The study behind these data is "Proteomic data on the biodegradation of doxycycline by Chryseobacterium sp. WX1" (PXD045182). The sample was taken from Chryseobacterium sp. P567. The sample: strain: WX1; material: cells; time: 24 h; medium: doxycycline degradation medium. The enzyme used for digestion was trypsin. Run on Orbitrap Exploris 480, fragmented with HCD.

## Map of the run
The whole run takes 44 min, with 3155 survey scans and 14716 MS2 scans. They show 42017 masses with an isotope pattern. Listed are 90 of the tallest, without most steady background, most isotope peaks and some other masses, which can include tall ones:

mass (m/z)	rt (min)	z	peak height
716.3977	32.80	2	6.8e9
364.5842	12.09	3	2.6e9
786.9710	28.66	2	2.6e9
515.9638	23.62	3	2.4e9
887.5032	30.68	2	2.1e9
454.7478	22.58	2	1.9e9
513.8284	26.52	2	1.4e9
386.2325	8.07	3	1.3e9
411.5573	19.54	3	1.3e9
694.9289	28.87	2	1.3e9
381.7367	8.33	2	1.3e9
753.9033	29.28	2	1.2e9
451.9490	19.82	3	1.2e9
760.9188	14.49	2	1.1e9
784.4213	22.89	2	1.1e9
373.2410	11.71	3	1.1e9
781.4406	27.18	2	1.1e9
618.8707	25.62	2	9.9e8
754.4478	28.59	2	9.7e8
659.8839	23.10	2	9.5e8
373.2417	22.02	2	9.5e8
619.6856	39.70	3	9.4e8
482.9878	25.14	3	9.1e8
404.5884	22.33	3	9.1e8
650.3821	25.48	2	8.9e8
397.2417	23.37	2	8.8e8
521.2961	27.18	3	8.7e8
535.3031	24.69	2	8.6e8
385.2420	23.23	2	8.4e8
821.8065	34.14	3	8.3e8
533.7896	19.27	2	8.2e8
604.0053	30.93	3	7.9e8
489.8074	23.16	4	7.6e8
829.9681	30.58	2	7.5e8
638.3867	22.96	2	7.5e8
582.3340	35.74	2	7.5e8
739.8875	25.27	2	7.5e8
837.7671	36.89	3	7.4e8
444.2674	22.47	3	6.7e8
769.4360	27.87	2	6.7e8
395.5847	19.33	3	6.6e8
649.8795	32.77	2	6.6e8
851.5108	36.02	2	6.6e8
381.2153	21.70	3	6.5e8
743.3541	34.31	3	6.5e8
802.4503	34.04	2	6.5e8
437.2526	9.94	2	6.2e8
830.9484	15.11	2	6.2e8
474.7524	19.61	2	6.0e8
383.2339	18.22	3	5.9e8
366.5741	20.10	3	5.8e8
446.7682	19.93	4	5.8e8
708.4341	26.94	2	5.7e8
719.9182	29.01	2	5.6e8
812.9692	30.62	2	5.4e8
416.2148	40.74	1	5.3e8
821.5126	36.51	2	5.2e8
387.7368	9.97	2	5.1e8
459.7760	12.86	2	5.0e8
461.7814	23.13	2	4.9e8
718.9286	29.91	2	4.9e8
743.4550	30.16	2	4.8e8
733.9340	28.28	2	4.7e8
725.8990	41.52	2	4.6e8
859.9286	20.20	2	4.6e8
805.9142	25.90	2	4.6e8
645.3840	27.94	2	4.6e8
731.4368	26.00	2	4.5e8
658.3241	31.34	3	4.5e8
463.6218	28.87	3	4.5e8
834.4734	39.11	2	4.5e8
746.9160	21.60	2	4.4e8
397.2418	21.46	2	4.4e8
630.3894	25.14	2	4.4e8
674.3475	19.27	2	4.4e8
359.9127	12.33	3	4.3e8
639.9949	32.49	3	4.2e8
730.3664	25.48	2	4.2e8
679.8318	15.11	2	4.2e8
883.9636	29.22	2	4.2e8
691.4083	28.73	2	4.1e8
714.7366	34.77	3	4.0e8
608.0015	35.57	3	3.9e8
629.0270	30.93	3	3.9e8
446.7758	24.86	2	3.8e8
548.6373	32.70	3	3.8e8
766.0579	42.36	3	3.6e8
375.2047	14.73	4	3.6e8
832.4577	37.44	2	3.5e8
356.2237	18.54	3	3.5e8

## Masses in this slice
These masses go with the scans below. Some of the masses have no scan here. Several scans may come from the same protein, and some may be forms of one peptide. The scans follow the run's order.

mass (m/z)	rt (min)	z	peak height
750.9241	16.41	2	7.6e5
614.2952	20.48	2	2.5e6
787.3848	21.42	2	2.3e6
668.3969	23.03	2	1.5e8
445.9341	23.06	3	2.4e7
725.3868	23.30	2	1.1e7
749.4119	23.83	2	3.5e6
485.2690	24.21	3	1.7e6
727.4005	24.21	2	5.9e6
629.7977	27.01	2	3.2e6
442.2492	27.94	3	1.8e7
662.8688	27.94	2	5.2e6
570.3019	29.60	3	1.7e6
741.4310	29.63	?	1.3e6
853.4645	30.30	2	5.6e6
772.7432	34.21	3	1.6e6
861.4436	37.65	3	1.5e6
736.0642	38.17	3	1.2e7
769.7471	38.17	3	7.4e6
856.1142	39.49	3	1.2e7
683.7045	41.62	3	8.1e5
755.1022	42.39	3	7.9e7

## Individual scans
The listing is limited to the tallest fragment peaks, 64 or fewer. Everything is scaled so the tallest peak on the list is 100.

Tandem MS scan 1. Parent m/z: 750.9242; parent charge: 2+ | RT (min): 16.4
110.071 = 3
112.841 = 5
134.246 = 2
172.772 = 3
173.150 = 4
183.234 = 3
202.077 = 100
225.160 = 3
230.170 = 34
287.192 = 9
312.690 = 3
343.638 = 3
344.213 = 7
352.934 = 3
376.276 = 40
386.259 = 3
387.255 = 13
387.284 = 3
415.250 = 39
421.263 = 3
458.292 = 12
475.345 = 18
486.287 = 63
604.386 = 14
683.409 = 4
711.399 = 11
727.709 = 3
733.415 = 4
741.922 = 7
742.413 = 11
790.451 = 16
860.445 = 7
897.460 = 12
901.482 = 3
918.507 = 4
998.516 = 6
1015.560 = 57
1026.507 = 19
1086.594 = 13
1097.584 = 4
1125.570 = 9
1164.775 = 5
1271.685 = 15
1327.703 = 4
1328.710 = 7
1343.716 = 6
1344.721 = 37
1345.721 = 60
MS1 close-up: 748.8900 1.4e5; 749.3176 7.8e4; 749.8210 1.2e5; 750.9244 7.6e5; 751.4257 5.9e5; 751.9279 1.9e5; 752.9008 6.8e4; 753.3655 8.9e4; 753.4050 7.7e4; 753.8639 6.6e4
Peak annotations: 376.28 [y1 +K[+229.1629]], 475.35 [y2 +V], 604.39 [y3 +E], 790.45 [y5 +GE], 918.51 [y6 +Q], 1015.56 [y7 +P], 1086.59 [y8 +A], 287.19 [b1 +[+229.1629]-G], 344.21 [b2 +G], 415.25 [b3 +A], 486.29 [b4 +A], 711.40 [b6 +PQ], 897.46 [b8 +GE], 1026.51 [b9 +E], 1125.57 [b10 +V], 901.48 [y6-NH3], 387.26 [a3], 458.29 [a4], 998.52 [a9], 1097.58 [a10], 741.92 [parent-H2O^2], 742.41 [parent-NH3^2], 230.17 [whole tag]
Best candidate: [+229.1629]-GGAAPQGEEVK[+229.1629] (confident, 99%)

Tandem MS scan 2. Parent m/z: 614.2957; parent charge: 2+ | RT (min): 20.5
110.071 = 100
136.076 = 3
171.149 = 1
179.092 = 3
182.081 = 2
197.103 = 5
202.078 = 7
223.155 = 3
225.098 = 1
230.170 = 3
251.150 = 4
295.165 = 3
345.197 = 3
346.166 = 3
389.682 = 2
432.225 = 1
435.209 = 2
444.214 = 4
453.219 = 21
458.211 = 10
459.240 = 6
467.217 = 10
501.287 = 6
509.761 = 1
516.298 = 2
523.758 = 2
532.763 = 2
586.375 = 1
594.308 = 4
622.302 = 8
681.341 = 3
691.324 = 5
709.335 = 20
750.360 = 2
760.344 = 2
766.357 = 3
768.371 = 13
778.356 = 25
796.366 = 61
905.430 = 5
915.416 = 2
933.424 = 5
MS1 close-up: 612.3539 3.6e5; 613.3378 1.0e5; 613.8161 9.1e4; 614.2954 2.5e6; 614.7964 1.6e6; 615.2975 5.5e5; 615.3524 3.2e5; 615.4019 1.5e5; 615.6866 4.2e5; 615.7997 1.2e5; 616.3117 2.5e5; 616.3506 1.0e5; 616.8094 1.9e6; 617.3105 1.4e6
Peak annotations: 182.08 [y1 +Y], 295.17 [y2 +L], 432.23 [y3 +H], 345.20 [b1 +[+229.1629]-D], 459.24 [b2 +N], 622.30 [b3 +Y], 709.34 [b4 +S], 796.37 [b5 +S], 933.42 [b6 +H], 467.22 [b6^2], 523.76 [b7^2 +L], 691.32 [b4-H2O], 778.36 [b5-H2O], 915.42 [b6-H2O], 458.21 [b6-H2O^2], 594.31 [a3], 681.34 [a4], 768.37 [a5], 905.43 [a6], 197.10 [internal-SH-CO], 223.16 [internal-HL-CO], 225.10 [internal-SH], 251.15 [internal-HL], 110.07 [imm(H)], 136.08 [imm(Y)], 230.17 [whole tag]
Best candidate: [+229.1629]-DNYSSHLY (confident, 99%)

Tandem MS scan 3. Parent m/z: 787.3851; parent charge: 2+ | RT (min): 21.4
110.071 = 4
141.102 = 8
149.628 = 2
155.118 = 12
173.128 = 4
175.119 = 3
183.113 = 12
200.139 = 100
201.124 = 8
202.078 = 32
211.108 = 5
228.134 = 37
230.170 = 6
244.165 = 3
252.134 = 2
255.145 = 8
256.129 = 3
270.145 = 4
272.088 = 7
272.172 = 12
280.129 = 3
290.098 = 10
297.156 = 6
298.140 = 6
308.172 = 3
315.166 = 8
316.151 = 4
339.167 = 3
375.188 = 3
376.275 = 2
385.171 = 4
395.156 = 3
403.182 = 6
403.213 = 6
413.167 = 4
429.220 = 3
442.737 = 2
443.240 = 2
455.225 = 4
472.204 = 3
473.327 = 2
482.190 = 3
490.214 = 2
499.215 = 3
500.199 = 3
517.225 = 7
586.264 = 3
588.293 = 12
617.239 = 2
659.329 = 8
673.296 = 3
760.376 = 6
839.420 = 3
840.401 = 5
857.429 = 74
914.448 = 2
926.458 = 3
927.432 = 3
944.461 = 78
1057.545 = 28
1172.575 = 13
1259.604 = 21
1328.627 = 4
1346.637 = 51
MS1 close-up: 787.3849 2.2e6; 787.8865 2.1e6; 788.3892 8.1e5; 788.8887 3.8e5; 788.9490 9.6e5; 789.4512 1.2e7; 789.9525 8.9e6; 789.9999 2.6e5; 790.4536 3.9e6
Peak annotations: 175.12 [y1 +R], 272.17 [y2 +P], 403.21 [y3 +M], 588.29 [y5 +GQ], 659.33 [y6 +A], 760.38 [y7 +T], 857.43 [y8 +P], 429.22 [y8^2], 944.46 [y9 +S], 1057.55 [y10 +I], 1172.58 [y11 +D], 1259.60 [y12 +S], 1346.64 [y13 +S], 228.13 [b2 +NI], 315.17 [b3 +S], 517.23 [b5 +SD], 255.15 [y2-NH3], 839.42 [y8-H2O], 840.40 [y8-NH3], 926.46 [y9-H2O], 927.43 [y9-NH3], 1328.63 [y13-H2O], 211.11 [b2-NH3], 297.16 [b3-H2O], 298.14 [b3-NH3], 385.17 [b4-NH3], 499.22 [b5-H2O], 500.20 [b5-NH3], 200.14 [a2], 173.13 [internal-IS-CO], 183.11 [internal-IS-H2O], 201.12 [internal-IS], 252.13 [internal-PTA-H2O], 270.15 [internal-PTA], 272.09 [internal-SSD-H2O], 290.10 [internal-SSD], 316.15 [internal-SDI], 403.18 [internal-ISSD], 455.23 [internal-PTAGQ], 586.26 [internal-PTAGQM]
Best candidate: NISSDISPTAGQMPR (confident, 99%)

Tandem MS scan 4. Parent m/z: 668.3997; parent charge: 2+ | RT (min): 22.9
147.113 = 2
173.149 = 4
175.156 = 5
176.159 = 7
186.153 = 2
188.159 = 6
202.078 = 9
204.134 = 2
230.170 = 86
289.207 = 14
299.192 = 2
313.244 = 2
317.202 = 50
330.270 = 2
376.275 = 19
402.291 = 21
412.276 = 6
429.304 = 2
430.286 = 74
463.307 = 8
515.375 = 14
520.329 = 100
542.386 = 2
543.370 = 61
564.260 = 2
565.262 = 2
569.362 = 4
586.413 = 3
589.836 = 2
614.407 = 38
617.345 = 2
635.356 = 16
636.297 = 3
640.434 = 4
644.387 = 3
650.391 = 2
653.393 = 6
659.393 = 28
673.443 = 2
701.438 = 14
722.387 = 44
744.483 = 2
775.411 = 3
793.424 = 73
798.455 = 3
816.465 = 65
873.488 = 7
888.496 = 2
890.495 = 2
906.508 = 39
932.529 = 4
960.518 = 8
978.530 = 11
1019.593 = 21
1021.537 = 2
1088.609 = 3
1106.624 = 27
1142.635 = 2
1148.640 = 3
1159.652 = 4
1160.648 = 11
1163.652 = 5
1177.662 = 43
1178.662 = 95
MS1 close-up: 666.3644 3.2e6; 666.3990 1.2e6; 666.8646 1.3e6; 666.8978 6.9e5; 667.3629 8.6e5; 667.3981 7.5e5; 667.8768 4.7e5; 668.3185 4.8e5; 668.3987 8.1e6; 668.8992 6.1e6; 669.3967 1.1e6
Peak annotations: 376.28 [y1 +K[+229.1629]], 463.31 [y2 +S], 520.33 [y3 +G], 635.36 [y4 +D], 722.39 [y5 +S], 793.42 [y6 +A], 906.51 [y7 +I], 1019.59 [y8 +L], 317.20 [b1 +[+229.1629]-S], 430.29 [b2 +L], 543.37 [b3 +I], 614.41 [b4 +A], 701.44 [b5 +S], 816.47 [b6 +D], 873.49 [b7 +G], 960.52 [b8 +S], 617.35 [y4-H2O], 775.41 [y6-H2O], 888.50 [y7-H2O], 412.28 [b2-H2O], 798.46 [b6-H2O], 289.21 [a1], 402.29 [a2], 515.38 [a3], 586.41 [a4], 673.44 [a5], 932.53 [a8], 659.39 [parent-H2O^2], 230.17 [whole tag]
Best candidate: [+229.1629]-SLIASDGSK[+229.1629] (confident, 99%)

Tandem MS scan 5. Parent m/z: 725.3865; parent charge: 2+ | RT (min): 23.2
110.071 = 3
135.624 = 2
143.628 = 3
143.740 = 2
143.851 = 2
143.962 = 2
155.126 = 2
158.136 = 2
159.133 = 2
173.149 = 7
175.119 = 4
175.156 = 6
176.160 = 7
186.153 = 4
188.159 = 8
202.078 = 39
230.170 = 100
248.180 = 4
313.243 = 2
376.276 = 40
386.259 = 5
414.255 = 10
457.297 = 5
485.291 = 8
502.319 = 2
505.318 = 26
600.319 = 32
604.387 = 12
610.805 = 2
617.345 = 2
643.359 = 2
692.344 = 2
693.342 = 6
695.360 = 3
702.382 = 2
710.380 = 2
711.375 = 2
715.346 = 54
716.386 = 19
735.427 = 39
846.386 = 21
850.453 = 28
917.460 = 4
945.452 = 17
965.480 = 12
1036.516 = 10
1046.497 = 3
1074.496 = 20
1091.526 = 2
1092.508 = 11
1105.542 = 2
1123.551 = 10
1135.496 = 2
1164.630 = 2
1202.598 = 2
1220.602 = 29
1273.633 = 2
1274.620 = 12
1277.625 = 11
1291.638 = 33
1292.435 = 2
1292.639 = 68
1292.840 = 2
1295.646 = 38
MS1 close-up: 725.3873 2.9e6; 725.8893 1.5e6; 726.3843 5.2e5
Peak annotations: 376.28 [y1 +K[+229.1629]], 505.32 [y2 +E], 604.39 [y3 +V], 735.43 [y4 +M], 850.45 [y5 +D], 965.48 [y6 +D], 1036.52 [y7 +A], 1123.55 [y8 +S], 414.26 [b2 +[+229.1629]-PS], 485.29 [b3 +A], 600.32 [b4 +D], 715.35 [b5 +D], 846.39 [b6 +M], 945.45 [b7 +V], 1074.50 [b8 +E], 1105.54 [y8-H2O], 386.26 [a2], 457.30 [a3], 917.46 [a7], 1046.50 [a8], 716.39 [parent-H2O^2], 230.17 [whole tag]
Best candidate: [+229.1629]-PSADDMVEK[+229.1629] (confident, 99%)

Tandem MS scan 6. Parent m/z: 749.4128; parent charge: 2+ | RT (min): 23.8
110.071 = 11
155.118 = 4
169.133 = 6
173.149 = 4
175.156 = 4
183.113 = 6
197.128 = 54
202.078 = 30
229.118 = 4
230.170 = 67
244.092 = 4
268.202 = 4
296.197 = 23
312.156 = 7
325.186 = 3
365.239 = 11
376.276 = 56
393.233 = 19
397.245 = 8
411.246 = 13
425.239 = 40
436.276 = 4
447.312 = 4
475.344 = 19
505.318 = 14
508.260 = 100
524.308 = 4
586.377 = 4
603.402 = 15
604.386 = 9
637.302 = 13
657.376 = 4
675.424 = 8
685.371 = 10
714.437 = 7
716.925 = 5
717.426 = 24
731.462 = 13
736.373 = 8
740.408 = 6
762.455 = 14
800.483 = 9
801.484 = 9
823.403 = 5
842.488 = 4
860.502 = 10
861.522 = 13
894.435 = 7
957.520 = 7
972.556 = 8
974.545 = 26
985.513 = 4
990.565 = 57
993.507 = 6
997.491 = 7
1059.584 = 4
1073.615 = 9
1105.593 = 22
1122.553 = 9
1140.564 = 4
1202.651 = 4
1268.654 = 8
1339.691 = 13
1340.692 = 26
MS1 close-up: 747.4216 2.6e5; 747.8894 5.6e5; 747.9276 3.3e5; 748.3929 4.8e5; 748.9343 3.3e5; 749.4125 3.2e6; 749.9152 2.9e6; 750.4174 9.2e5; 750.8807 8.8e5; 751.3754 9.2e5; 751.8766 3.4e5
Peak annotations: 376.28 [y1 +K[+229.1629]], 505.32 [y2 +E], 604.39 [y3 +V], 675.42 [y4 +A], 762.46 [y5 +S], 861.52 [y6 +V], 990.57 [y7 +E], 1105.59 [y8 +N[+0.9840]], 393.23 [b1 +[+229.1629]-Y], 508.26 [b2 +N[+0.9840]], 637.30 [b3 +E], 736.37 [b4 +V], 823.40 [b5 +S], 894.44 [b6 +A], 993.51 [b7 +V], 1122.55 [b8 +E], 586.38 [y3-H2O], 972.56 [y7-H2O], 365.24 [a1], 740.41 [parent-H2O^2], 229.12 [internal-EV], 230.17 [whole tag]
Best candidate: [+229.1629]-YN[+0.9840]EVSAVEK[+229.1629] (confident, 99%)

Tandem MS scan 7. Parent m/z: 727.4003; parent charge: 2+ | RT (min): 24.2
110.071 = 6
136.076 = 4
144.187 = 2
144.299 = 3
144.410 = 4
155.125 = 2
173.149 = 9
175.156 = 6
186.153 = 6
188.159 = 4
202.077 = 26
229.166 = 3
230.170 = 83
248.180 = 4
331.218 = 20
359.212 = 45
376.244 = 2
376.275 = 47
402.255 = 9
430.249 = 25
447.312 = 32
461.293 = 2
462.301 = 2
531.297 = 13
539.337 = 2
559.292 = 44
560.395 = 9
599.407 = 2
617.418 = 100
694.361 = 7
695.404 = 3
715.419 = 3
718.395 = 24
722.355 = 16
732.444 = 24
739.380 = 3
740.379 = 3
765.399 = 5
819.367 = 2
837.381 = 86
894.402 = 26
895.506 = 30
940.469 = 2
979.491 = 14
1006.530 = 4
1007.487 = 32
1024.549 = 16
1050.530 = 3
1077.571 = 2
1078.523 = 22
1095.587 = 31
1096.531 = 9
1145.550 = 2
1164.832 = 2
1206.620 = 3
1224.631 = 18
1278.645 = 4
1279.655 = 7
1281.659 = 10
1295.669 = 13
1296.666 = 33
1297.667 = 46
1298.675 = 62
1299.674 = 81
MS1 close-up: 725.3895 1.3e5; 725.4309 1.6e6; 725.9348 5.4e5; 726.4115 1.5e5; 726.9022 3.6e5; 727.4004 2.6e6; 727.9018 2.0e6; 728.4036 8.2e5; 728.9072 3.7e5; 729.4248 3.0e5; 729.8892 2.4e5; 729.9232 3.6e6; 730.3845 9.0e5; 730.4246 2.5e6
Peak annotations: 376.28 [y1 +K[+229.1629]], 447.31 [y2 +A], 560.40 [y3 +L], 617.42 [y4 +G], 732.44 [y5 +D], 895.51 [y6 +Y], 1024.55 [y7 +E], 1095.59 [y8 +A], 359.21 [b1 +[+229.1629]-E], 430.25 [b2 +A], 559.29 [b3 +E], 722.36 [b4 +Y], 837.38 [b5 +D], 894.40 [b6 +G], 1007.49 [b7 +L], 1078.52 [b8 +A], 599.41 [y4-H2O], 715.42 [y5-NH3], 1006.53 [y7-H2O], 1077.57 [y8-H2O], 819.37 [b5-H2O], 331.22 [a1], 402.26 [a2], 531.30 [a3], 694.36 [a4], 979.49 [a7], 1050.53 [a8], 718.40 [parent-H2O^2], 136.08 [imm(Y)], 230.17 [whole tag]
Best candidate: [+229.1629]-EAEYDGLAK[+229.1629] (confident, 99%)

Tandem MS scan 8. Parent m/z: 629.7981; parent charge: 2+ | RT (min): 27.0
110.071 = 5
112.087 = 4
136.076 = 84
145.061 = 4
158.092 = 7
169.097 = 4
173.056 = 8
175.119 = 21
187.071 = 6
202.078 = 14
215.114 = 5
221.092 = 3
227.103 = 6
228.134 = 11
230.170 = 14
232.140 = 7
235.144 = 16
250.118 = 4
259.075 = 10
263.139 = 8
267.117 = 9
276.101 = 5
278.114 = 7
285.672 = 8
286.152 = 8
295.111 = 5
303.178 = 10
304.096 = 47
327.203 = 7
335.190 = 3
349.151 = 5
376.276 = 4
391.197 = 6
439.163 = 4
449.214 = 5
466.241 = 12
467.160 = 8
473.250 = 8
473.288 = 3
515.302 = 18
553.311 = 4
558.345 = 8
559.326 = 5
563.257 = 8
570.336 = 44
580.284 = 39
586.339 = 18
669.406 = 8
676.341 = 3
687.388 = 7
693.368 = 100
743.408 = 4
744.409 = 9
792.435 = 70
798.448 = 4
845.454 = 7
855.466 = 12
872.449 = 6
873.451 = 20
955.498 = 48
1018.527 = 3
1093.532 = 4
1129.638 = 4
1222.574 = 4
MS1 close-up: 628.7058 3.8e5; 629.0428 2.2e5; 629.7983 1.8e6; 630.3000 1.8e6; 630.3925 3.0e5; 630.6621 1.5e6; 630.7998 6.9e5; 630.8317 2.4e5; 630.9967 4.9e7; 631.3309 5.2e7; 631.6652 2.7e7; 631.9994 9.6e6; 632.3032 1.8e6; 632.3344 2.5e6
Peak annotations: 175.12 [y1 +R], 232.14 [y2 +G], 303.18 [y3 +A], 466.24 [y4 +Y], 580.28 [y5 +N], 693.37 [y6 +I], 792.44 [y7 +V], 955.50 [y8 +Y], 173.06 [b2 +DG], 304.10 [b3 +M], 467.16 [b4 +Y], 158.09 [y1-NH3], 215.11 [y2-NH3], 286.15 [y3-NH3], 449.21 [y4-NH3], 563.26 [y5-NH3], 676.34 [y6-NH3], 145.06 [a2], 276.10 [a3], 439.16 [a4], 228.13 [internal-IN], 235.14 [internal-YV-CO], 250.12 [internal-NY-CO], 263.14 [internal-YV], 267.12 [internal-MY-CO], 278.11 [internal-NY], 295.11 [internal-MY], 327.20 [internal-VIN], 349.15 [internal-NYA], 391.20 [internal-INY], 112.09 [imm(R-NH3)], 136.08 [imm(Y)]
Best candidate: DGMYVINYAGR (confident, 99%)

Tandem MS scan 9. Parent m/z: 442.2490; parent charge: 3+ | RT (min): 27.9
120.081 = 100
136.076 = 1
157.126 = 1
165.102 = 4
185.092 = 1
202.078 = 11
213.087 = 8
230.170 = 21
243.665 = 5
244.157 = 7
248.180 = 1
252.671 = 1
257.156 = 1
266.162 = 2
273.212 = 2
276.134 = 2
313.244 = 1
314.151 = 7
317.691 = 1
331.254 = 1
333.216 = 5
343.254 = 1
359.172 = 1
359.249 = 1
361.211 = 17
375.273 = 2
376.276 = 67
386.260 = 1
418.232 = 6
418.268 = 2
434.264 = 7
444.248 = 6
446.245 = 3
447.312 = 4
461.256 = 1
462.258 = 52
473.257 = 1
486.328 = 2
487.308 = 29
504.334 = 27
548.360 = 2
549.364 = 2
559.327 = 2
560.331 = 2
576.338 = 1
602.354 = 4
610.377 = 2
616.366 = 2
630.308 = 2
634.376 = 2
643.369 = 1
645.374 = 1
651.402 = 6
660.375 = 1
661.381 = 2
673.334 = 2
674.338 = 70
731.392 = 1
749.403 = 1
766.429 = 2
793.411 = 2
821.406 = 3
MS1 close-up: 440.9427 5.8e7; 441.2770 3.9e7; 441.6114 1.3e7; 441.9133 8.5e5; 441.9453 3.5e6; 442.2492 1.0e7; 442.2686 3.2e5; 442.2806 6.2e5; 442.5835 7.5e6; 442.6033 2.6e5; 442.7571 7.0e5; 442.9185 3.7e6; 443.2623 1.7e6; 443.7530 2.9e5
Peak annotations: 376.28 [y1 +K[+229.1629]], 504.33 [y2 +Q], 252.67 [y2^2], 651.40 [y3 +F], 766.43 [y4 +D], 361.21 [b1 +[+229.1629]-M], 462.26 [b2 +T], 674.34 [b4 +PD], 821.41 [b5 +F], 359.25 [y1-NH3], 487.31 [y2-NH3], 244.16 [y2-NH3^2], 634.38 [y3-NH3], 317.69 [y3-NH3^2], 749.40 [y4-NH3], 444.25 [b2-H2O], 333.22 [a1], 434.26 [a2], 793.41 [a5], 185.09 [internal-PD-CO], 213.09 [internal-PD], 276.13 [internal-FQ], 120.08 [imm(F)], 230.17 [whole tag]
Best candidate: [+229.1629]-MTPDFQK[+229.1629] (confident, 99%)

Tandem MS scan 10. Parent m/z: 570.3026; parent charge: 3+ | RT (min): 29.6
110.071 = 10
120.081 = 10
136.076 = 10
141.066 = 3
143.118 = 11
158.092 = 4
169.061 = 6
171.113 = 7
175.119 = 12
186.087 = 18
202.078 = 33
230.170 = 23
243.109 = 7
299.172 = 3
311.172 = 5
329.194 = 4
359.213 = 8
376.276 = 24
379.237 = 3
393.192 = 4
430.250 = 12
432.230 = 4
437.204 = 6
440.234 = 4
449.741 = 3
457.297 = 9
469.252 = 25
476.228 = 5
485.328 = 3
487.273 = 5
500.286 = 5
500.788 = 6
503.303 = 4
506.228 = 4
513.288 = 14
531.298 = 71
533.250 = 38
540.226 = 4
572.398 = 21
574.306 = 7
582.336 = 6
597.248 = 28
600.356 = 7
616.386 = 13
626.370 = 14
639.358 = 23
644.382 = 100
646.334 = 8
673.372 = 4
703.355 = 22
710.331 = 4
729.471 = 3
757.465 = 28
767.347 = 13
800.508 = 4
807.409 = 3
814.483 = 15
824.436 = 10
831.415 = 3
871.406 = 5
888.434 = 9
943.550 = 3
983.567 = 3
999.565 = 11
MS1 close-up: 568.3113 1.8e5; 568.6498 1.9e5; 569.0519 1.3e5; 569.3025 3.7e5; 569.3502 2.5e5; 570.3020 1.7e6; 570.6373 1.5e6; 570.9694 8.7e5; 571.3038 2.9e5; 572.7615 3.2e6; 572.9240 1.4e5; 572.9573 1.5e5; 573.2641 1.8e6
Peak annotations: 175.12 [y1 +R], 393.19 [y3 +AM[+15.9949]], 540.23 [y4 +M[+15.9949]], 597.25 [y5 +G], 710.33 [y6 +I], 767.35 [y7 +G], 359.21 [b1 +[+229.1629]-E], 430.25 [b2 +A], 531.30 [b3 +T], 644.38 [b4 +I], 757.47 [b5 +L], 814.48 [b6 +G], 999.57 [b8 +QG], 158.09 [y1-NH3], 329.19 [y3-CH4SO], 476.23 [y4-CH4SO], 533.25 [y5-CH4SO], 646.33 [y6-CH4SO], 703.36 [y7-CH4SO], 831.42 [y8-CH4SO], 888.43 [y9-CH4SO], 513.29 [b3-H2O], 626.37 [b4-H2O], 503.30 [a3], 616.39 [a4], 729.47 [a5], 143.12 [internal-LG-CO], 171.11 [internal-LG], 186.09 [internal-GQ], 243.11 [internal-GQG], 299.17 [internal-LGQ], 230.17 [whole tag]
Best candidate: [+229.1629]-EATILGQGIGM[+15.9949]AM[+15.9949]R (confident, 99%)

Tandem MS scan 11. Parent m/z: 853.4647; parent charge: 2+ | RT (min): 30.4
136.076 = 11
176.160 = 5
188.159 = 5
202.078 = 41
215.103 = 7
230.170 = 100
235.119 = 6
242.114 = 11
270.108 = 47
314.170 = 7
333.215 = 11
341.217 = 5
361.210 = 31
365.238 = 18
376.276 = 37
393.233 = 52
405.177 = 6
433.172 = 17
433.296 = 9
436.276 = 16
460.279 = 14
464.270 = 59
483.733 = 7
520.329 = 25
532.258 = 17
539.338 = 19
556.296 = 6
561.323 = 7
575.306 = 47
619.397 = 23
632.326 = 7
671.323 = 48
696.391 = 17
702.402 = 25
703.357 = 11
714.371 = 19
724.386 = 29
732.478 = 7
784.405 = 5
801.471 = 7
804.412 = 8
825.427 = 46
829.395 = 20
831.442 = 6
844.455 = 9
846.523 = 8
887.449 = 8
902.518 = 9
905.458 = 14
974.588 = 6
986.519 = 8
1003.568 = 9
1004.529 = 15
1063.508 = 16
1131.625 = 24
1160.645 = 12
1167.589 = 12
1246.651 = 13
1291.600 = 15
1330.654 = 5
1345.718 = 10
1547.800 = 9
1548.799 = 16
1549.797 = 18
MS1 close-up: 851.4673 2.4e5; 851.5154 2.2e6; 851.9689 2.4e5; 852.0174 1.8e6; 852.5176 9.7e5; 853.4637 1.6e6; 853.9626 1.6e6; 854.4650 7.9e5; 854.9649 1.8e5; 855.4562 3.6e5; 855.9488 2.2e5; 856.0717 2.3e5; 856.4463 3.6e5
Peak annotations: 376.28 [y1 +K[+229.1629]], 539.34 [y2 +Y], 702.40 [y3 +Y], 801.47 [y4 +V], 902.52 [y5 +T], 1003.57 [y6 +T], 1131.63 [y8 +GA], 1246.65 [y9 +D], 1345.72 [y10 +V], 361.21 [b1 +[+229.1629]-M], 460.28 [b2 +V], 575.31 [b3 +D], 632.33 [b4 +G], 804.41 [b6 +AT], 905.46 [b7 +T], 1004.53 [b8 +V], 1167.59 [b9 +Y], 1330.65 [b10 +Y], 887.45 [b7-H2O], 986.52 [b8-H2O], 333.22 [a1], 844.46 [parent-H2O^2], 136.08 [imm(Y)], 230.17 [whole tag]
Best candidate: [+229.1629]-MVDGATTVYYK[+229.1629] (confident, 99%)

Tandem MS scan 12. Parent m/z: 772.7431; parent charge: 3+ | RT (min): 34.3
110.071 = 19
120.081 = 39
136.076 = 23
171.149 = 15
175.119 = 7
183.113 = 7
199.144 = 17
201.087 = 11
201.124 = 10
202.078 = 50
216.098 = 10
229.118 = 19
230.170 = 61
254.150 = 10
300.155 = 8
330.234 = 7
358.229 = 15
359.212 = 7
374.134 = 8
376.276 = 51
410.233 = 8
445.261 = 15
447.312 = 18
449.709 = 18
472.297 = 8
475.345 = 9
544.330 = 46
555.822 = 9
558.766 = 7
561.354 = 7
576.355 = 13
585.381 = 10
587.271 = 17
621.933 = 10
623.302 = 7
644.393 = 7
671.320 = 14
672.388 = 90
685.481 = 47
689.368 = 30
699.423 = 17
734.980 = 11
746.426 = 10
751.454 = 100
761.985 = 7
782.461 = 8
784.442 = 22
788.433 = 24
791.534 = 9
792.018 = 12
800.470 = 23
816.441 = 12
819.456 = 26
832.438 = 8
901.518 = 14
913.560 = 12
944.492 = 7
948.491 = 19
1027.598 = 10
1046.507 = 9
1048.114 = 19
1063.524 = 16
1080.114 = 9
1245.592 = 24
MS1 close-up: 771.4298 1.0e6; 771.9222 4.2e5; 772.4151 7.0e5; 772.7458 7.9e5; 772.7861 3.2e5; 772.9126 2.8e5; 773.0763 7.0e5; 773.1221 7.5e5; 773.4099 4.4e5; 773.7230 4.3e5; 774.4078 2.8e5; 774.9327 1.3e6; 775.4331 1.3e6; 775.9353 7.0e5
Peak annotations: 376.28 [y1 +K[+229.1629]], 447.31 [y2 +A], 576.36 [y3 +E], 359.21 [b1 +[+229.1629]-E], 472.30 [b2 +I], 585.38 [b3 +L], 699.42 [b4 +N], 800.47 [b5 +T], 913.56 [b6 +L], 1027.60 [b7 +N], 746.43 [y5-CH4SO], 782.46 [b5-H2O], 136.08 [imm(Y)], 230.17 [whole tag]
Best candidate: [+229.1629]-EILNTLNTYNTSM[+15.9949]EAK[+229.1629] (probable, 90%)

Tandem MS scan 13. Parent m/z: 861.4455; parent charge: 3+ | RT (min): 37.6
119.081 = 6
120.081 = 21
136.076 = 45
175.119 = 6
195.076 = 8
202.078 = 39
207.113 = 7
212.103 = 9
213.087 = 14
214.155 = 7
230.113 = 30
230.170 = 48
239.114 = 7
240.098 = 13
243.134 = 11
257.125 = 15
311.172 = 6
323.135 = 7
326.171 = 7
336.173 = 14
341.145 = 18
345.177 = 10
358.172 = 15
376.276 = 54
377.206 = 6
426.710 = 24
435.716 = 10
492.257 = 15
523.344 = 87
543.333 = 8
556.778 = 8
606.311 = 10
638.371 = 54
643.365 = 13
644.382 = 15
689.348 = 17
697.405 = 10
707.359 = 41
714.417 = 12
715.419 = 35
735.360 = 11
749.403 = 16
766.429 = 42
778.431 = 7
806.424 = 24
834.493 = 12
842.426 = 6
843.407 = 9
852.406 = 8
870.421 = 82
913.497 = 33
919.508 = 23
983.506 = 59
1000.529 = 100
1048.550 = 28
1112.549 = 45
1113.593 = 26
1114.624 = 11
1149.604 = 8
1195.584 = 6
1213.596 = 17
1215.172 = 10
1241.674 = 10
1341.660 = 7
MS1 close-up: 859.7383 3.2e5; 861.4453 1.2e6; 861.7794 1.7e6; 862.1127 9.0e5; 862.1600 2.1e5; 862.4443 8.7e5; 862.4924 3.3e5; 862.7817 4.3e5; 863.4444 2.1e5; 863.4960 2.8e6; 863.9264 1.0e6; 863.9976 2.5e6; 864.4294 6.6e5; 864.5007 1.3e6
Peak annotations: 376.28 [y1 +K[+229.1629]], 523.34 [y2 +F], 638.37 [y3 +D], 766.43 [y4 +Q], 913.50 [y5 +F], 1000.53 [y6 +S], 1241.67 [y8 +QI], 377.21 [b1 +[+229.1629]-M[+15.9949]], 606.31 [b3 +QT], 707.36 [b4 +T], 870.42 [b5 +Y], 983.51 [b6 +I], 1112.55 [b7 +E], 1213.60 [b8 +T], 1341.66 [b9 +Q], 749.40 [y4-NH3], 492.26 [y6-NH3^2], 643.37 [b4-CH4SO], 689.35 [b4-H2O], 806.42 [b5-CH4SO], 852.41 [b5-H2O], 919.51 [b6-CH4SO], 1048.55 [b7-CH4SO], 1149.60 [b8-CH4SO], 1195.58 [b8-H2O], 842.43 [a5], 212.10 [internal-QT-H2O], 230.11 [internal-QT], 243.13 [internal-IE], 257.13 [internal-QQ], 358.17 [internal-TQQ], 120.08 [imm(F)], 136.08 [imm(Y)], 230.17 [whole tag]
Best candidate: [+229.1629]-M[+15.9949]QTTYIETQQISFQDFK[+229.1629] (confident, 99%)

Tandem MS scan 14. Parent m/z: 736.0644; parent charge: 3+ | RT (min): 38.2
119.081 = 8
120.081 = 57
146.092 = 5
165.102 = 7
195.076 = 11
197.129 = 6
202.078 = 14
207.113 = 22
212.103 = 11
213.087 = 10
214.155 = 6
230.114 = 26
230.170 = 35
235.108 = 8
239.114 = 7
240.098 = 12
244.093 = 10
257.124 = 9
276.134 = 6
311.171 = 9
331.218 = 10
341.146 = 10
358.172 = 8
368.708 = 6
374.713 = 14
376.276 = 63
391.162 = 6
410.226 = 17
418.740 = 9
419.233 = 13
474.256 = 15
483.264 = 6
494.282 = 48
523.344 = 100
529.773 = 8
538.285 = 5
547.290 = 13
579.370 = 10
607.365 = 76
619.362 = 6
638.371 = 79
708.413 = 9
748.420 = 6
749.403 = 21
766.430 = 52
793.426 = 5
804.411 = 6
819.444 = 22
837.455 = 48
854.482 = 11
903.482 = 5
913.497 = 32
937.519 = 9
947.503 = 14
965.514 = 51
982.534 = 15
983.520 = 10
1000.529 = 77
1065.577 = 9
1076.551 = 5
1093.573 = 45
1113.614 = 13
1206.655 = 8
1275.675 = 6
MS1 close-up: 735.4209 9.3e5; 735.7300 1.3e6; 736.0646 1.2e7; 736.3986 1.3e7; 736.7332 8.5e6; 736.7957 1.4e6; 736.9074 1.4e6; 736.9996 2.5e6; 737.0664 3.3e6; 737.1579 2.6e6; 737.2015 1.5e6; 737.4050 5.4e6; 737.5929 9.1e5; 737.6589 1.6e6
Relative to scan 13, the neutral mass is about 376.14 Da lighter. Shared peaks include scan 13's y1, y2, y3, y4, y5 and y6. Shifted by that mass: that scan's b4 to 331.22 (b1 here), b5 to 494.28 (b2 here), b6 to 607.37 (b3 here), b8 to 837.46 (b5 here), b9 to 965.51 (b6 here).
Peak annotations: 376.28 [y1 +K[+229.1629]], 523.34 [y2 +F], 638.37 [y3 +D], 766.43 [y4 +Q], 913.50 [y5 +F], 1000.53 [y6 +S], 1113.61 [y7 +I], 331.22 [b1 +[+229.1629]-T], 494.28 [b2 +Y], 607.37 [b3 +I], 837.46 [b5 +ET], 965.51 [b6 +Q], 1093.57 [b7 +Q], 1206.66 [b8 +I], 748.42 [y4-H2O], 749.40 [y4-NH3], 374.71 [y4-H2O^2], 819.44 [b5-H2O], 947.50 [b6-H2O], 1076.55 [b7-NH3], 1275.68 [b9-H2O], 579.37 [a3], 937.52 [a6], 1065.58 [a7], 207.11 [internal-SF-CO], 212.10 [internal-TQ-H2O], 230.11 [internal-TQ], 235.11 [internal-SF], 244.09 [internal-QD], 257.12 [internal-QQ], 276.13 [internal-FQ], 358.17 [internal-TQQ], 391.16 [internal-FQD], 120.08 [imm(F)], 230.17 [whole tag]
Best candidate: [+229.1629]-TYIETQQISFQDFK[+229.1629] (confident, 99%)

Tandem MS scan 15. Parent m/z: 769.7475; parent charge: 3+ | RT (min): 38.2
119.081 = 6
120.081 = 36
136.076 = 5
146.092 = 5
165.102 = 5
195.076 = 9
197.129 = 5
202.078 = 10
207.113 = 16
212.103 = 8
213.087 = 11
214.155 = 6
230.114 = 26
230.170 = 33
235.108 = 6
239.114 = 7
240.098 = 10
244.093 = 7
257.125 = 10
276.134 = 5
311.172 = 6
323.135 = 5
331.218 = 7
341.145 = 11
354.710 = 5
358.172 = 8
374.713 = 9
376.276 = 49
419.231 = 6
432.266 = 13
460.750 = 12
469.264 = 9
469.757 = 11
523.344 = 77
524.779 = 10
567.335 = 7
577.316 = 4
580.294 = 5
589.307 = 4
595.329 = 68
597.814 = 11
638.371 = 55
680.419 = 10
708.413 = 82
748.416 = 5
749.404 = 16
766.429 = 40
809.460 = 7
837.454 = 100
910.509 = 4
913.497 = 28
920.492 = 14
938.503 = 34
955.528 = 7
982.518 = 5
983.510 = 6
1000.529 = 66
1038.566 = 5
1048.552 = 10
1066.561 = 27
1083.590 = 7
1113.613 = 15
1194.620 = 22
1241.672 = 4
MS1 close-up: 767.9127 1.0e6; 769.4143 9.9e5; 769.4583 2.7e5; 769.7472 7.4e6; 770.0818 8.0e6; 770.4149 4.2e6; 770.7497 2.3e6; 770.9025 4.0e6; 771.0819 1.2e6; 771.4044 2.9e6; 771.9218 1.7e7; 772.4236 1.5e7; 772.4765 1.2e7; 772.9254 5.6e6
Against scan 14, this peptide measures about 101.05 Da heavier. The two peak together, so the shorter may have broken off the longer in the ion source. Shared peaks include scan 14's b1, y1, y2, y3, y4, y5, y6 and y7. Moved by the same mass: that scan's b2 to 595.33 (b3 here), b3 to 708.41 (b4 here), b5 to 938.50 (b6 here), b6 to 1066.56 (b7 here), b7 to 1194.62 (b8 here).
Peak annotations: 376.28 [y1 +K[+229.1629]], 523.34 [y2 +F], 638.37 [y3 +D], 766.43 [y4 +Q], 913.50 [y5 +F], 1000.53 [y6 +S], 1113.61 [y7 +I], 1241.67 [y8 +Q], 331.22 [b1 +[+229.1629]-T], 432.27 [b2 +T], 595.33 [b3 +Y], 708.41 [b4 +I], 837.45 [b5 +E], 938.50 [b6 +T], 1066.56 [b7 +Q], 1194.62 [b8 +Q], 748.42 [y4-H2O], 749.40 [y4-NH3], 374.71 [y4-H2O^2], 982.52 [y6-H2O], 983.51 [y6-NH3], 577.32 [b3-H2O], 920.49 [b6-H2O], 1048.55 [b7-H2O], 567.34 [a3], 680.42 [a4], 809.46 [a5], 910.51 [a6], 1038.57 [a7], 207.11 [internal-SF-CO], 212.10 [internal-TQ-H2O], 230.11 [internal-TQ], 235.11 [internal-SF], 244.09 [internal-QD], 257.13 [internal-QQ], 276.13 [internal-FQ], 358.17 [internal-TQQ], 120.08 [imm(F)], 136.08 [imm(Y)], 230.17 [whole tag]
Best candidate: [+229.1629]-TTYIETQQISFQDFK[+229.1629] (confident, 99%)

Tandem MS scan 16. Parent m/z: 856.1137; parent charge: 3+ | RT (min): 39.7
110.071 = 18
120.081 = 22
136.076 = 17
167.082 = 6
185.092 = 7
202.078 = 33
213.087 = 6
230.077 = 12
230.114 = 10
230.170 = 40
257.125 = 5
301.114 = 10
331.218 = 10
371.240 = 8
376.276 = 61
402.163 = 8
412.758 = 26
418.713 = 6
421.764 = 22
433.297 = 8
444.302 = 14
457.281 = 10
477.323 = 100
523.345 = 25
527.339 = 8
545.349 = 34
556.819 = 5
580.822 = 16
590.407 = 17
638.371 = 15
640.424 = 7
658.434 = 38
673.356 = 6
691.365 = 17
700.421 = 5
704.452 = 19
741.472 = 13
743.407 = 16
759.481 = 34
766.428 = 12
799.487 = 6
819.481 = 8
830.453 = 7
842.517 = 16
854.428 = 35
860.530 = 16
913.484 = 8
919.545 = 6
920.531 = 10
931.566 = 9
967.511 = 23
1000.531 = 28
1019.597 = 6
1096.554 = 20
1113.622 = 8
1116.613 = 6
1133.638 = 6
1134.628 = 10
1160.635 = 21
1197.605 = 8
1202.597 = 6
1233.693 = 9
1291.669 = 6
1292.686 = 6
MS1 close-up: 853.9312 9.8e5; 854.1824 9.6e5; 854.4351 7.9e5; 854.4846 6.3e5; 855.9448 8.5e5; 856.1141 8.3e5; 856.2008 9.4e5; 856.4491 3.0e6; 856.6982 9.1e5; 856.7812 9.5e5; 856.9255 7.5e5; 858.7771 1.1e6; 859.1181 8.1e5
Compared with scan 13, this peptide measures about 16.00 Da lighter. Shared peaks include that scan's y1, y2, y3, y4 and y6. Shifted by that mass: scan 13's b4 to 691.37, b5 to 854.43, b6 to 967.51, b7 to 1096.55, b8 to 1197.61.
Peak annotations: 376.28 [y1 +K[+229.1629]], 523.35 [y2 +F], 638.37 [y3 +D], 766.43 [y4 +Q], 1000.53 [y6 +SF], 1113.62 [y7 +I], 691.37 [b4], 854.43 [b5 +Y], 967.51 [b6 +I], 1096.55 [b7 +E], 1197.61 [b8 +T], 673.36 [b4-H2O], 120.08 [imm(F)], 136.08 [imm(Y)], 230.17 [whole tag]
Best candidate: [+229.1629]-MQTTYIETQQISFQDFK[+229.1629] (confident, 99%)

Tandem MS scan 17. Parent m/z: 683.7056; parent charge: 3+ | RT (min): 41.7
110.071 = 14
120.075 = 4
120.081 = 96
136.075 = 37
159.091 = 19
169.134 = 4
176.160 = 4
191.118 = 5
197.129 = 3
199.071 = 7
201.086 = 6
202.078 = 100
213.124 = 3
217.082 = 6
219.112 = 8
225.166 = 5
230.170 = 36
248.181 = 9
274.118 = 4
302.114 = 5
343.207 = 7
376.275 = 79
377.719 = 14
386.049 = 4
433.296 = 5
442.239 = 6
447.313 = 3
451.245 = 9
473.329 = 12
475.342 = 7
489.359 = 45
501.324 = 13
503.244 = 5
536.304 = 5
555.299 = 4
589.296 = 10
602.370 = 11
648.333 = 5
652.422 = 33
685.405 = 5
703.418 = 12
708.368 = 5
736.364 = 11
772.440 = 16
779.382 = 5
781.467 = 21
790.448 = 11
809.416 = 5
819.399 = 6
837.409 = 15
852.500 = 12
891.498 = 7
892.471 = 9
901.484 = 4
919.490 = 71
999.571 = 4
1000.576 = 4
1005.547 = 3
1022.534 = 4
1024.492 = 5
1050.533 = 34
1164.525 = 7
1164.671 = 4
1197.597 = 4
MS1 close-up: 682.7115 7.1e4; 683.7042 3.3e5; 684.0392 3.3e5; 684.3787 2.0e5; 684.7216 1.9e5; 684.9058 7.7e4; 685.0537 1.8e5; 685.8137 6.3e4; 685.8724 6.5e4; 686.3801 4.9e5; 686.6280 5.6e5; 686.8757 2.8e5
Peak annotations: 376.28 [y1 +K[+229.1629]], 489.36 [y2 +L], 652.42 [y3 +Y], 781.47 [y4 +Q[+0.9840]], 852.50 [y5 +A], 999.57 [y6 +F], 501.32 [b3 +[+229.1629]-TGI], 602.37 [b4 +T], 703.42 [b5 +T], 790.45 [b6 +S], 919.49 [b7 +E], 1050.53 [b8 +M], 1197.60 [b9 +F], 685.41 [b5-H2O], 772.44 [b6-H2O], 901.48 [b7-H2O], 473.33 [a3], 891.50 [a7], 1022.53 [a8], 191.12 [internal-FA-CO], 199.07 [internal-SE-H2O], 201.09 [internal-AQ[+0.9840]], 217.08 [internal-SE], 219.11 [internal-FA], 120.08 [imm(F)], 136.08 [imm(Y)], 230.17 [whole tag], 1000.58 [y6 13C]
Best candidate: [+229.1629]-TGITTSEMFAQ[+0.9840]YLK[+229.1629] (confident, 99%)

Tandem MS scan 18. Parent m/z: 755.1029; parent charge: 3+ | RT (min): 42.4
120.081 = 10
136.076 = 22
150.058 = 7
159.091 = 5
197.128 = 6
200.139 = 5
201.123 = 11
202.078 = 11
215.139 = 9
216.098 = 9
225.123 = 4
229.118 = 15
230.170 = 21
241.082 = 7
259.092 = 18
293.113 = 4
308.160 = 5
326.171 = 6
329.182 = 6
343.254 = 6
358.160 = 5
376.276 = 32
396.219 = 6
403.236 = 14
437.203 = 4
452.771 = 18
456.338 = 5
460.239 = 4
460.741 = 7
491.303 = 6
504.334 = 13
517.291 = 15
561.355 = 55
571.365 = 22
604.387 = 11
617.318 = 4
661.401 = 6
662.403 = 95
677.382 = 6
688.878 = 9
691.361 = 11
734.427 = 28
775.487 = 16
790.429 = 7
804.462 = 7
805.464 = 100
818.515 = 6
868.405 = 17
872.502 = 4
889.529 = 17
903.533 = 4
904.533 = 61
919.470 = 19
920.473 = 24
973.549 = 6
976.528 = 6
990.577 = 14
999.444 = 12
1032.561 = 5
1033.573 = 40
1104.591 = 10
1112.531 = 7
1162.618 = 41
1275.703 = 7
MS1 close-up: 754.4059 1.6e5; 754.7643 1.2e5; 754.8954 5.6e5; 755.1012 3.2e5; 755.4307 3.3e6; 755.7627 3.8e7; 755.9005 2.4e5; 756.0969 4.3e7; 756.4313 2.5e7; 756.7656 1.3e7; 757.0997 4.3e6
Peak annotations: 376.28 [y1 +K[+229.1629]], 491.30 [y2 +D], 604.39 [y3 +L], 818.52 [y5 +TI], 677.38 [b4], 976.53 [b7 +LGE], 1104.59 [b8 +Q], 120.08 [imm(F)], 230.17 [whole tag]
Best candidate: [+229.1629]-SFVNLGEQELVTILDK[+229.1629] (probable, 90%)
Apparently also in the isolation window: [+229.1629]-IIDYAVEELTNITGQK[+229.1629] [z=3] - 456.34 [b2], 504.33 [y2], 561.36 [y3], 571.37 [b3], 662.40 [y4], 734.43 [b4], 775.49 [y5], 805.46 [b5], 889.53 [y6], 904.53 [b6], 990.58 [y7], 1033.57 [b7], 1162.62 [b8], 1275.70 [b9]

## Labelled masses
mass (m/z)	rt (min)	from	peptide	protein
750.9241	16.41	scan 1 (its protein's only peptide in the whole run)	[+229.1629]-GGAAPQGEEVK[+229.1629]	Cytochrome C (A0AAD0YVY3) (rests on one peptide)
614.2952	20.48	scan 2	[+229.1629]-DNYSSHLY	Transketolase (A0A411DMD5)
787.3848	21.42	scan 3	NISSDISPTAGQMPR	Transketolase (A0A411DMD5)
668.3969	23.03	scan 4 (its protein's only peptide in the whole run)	[+229.1629]-SLIASDGSK[+229.1629]	Glutamine cyclotransferase (A0A411DII5) (rests on one peptide)
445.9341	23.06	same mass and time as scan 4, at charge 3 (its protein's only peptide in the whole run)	[+229.1629]-SLIASDGSK[+229.1629]	Glutamine cyclotransferase (A0A411DII5) (rests on one peptide)
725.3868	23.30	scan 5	[+229.1629]-PSADDMVEK[+229.1629]	Transketolase (A0A411DMD5)
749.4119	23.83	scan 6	[+229.1629]-YN[+0.9840]EVSAVEK[+229.1629]	Transketolase (A0A411DMD5)
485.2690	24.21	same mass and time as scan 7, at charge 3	[+229.1629]-EAEYDGLAK[+229.1629]	Transketolase (A0A411DMD5)
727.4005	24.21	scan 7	[+229.1629]-EAEYDGLAK[+229.1629]	Transketolase (A0A411DMD5)
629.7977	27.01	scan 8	DGMYVINYAGR	TlpA family protein disulfide reductase (A0A411DI17)
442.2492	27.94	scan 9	[+229.1629]-MTPDFQK[+229.1629]	TlpA family protein disulfide reductase (A0A411DI17)
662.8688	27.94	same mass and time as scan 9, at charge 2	[+229.1629]-MTPDFQK[+229.1629]	TlpA family protein disulfide reductase (A0A411DI17)
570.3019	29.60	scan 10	[+229.1629]-EATILGQGIGM[+15.9949]AM[+15.9949]R	Transketolase (A0A411DMD5)
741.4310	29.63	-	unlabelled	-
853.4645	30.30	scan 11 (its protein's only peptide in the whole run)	[+229.1629]-MVDGATTVYYK[+229.1629]	T9SS type A sorting domain-containing protein (A0A411DHK3) (rests on one peptide)
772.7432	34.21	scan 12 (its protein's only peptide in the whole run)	[+229.1629]-EILNTLNTYNTSM[+15.9949]EAK[+229.1629]	Glutamine cyclotransferase (A0A411DII5) (rests on one peptide)
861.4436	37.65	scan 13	[+229.1629]-M[+15.9949]QTTYIETQQISFQDFK[+229.1629]	Transketolase (A0A411DMD5)
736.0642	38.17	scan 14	[+229.1629]-TYIETQQISFQDFK[+229.1629]	Transketolase (A0A411DMD5)
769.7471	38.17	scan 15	[+229.1629]-TTYIETQQISFQDFK[+229.1629]	Transketolase (A0A411DMD5)
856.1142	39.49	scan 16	[+229.1629]-MQTTYIETQQISFQDFK[+229.1629]	Transketolase (A0A411DMD5)
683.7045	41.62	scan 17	[+229.1629]-TGITTSEMFAQ[+0.9840]YLK[+229.1629]	TlpA family protein disulfide reductase (A0A411DI17)
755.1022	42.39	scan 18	[+229.1629]-SFVNLGEQELVTILDK[+229.1629]	TlpA family protein disulfide reductase (A0A411DI17)

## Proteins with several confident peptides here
- Scans 2, 3, 5, 6, 7, 10, 13, 14, 15 and 16: 9 peptides of Transketolase (EU348_10100, A0A411DMD5, Chryseobacterium indologenes). These scans cover residues 1-17, 137-151, 312-320, 436-452, 532-545 and 785-793 of its 810 residues.
- Scans 4 and 12: 2 peptides of Glutamine cyclotransferase (EU348_03015, A0A411DII5, Chryseobacterium indologenes). These scans cover residues 23-38 and 226-234 of its 340 residues.
- Scans 8, 9, 17 and 18: 4 peptides of TlpA family protein disulfide reductase (EU348_02095, A0A411DI17, Chryseobacterium indologenes). These scans cover residues 69-79, 239-245, 255-268 and 457-472 of its 513 residues.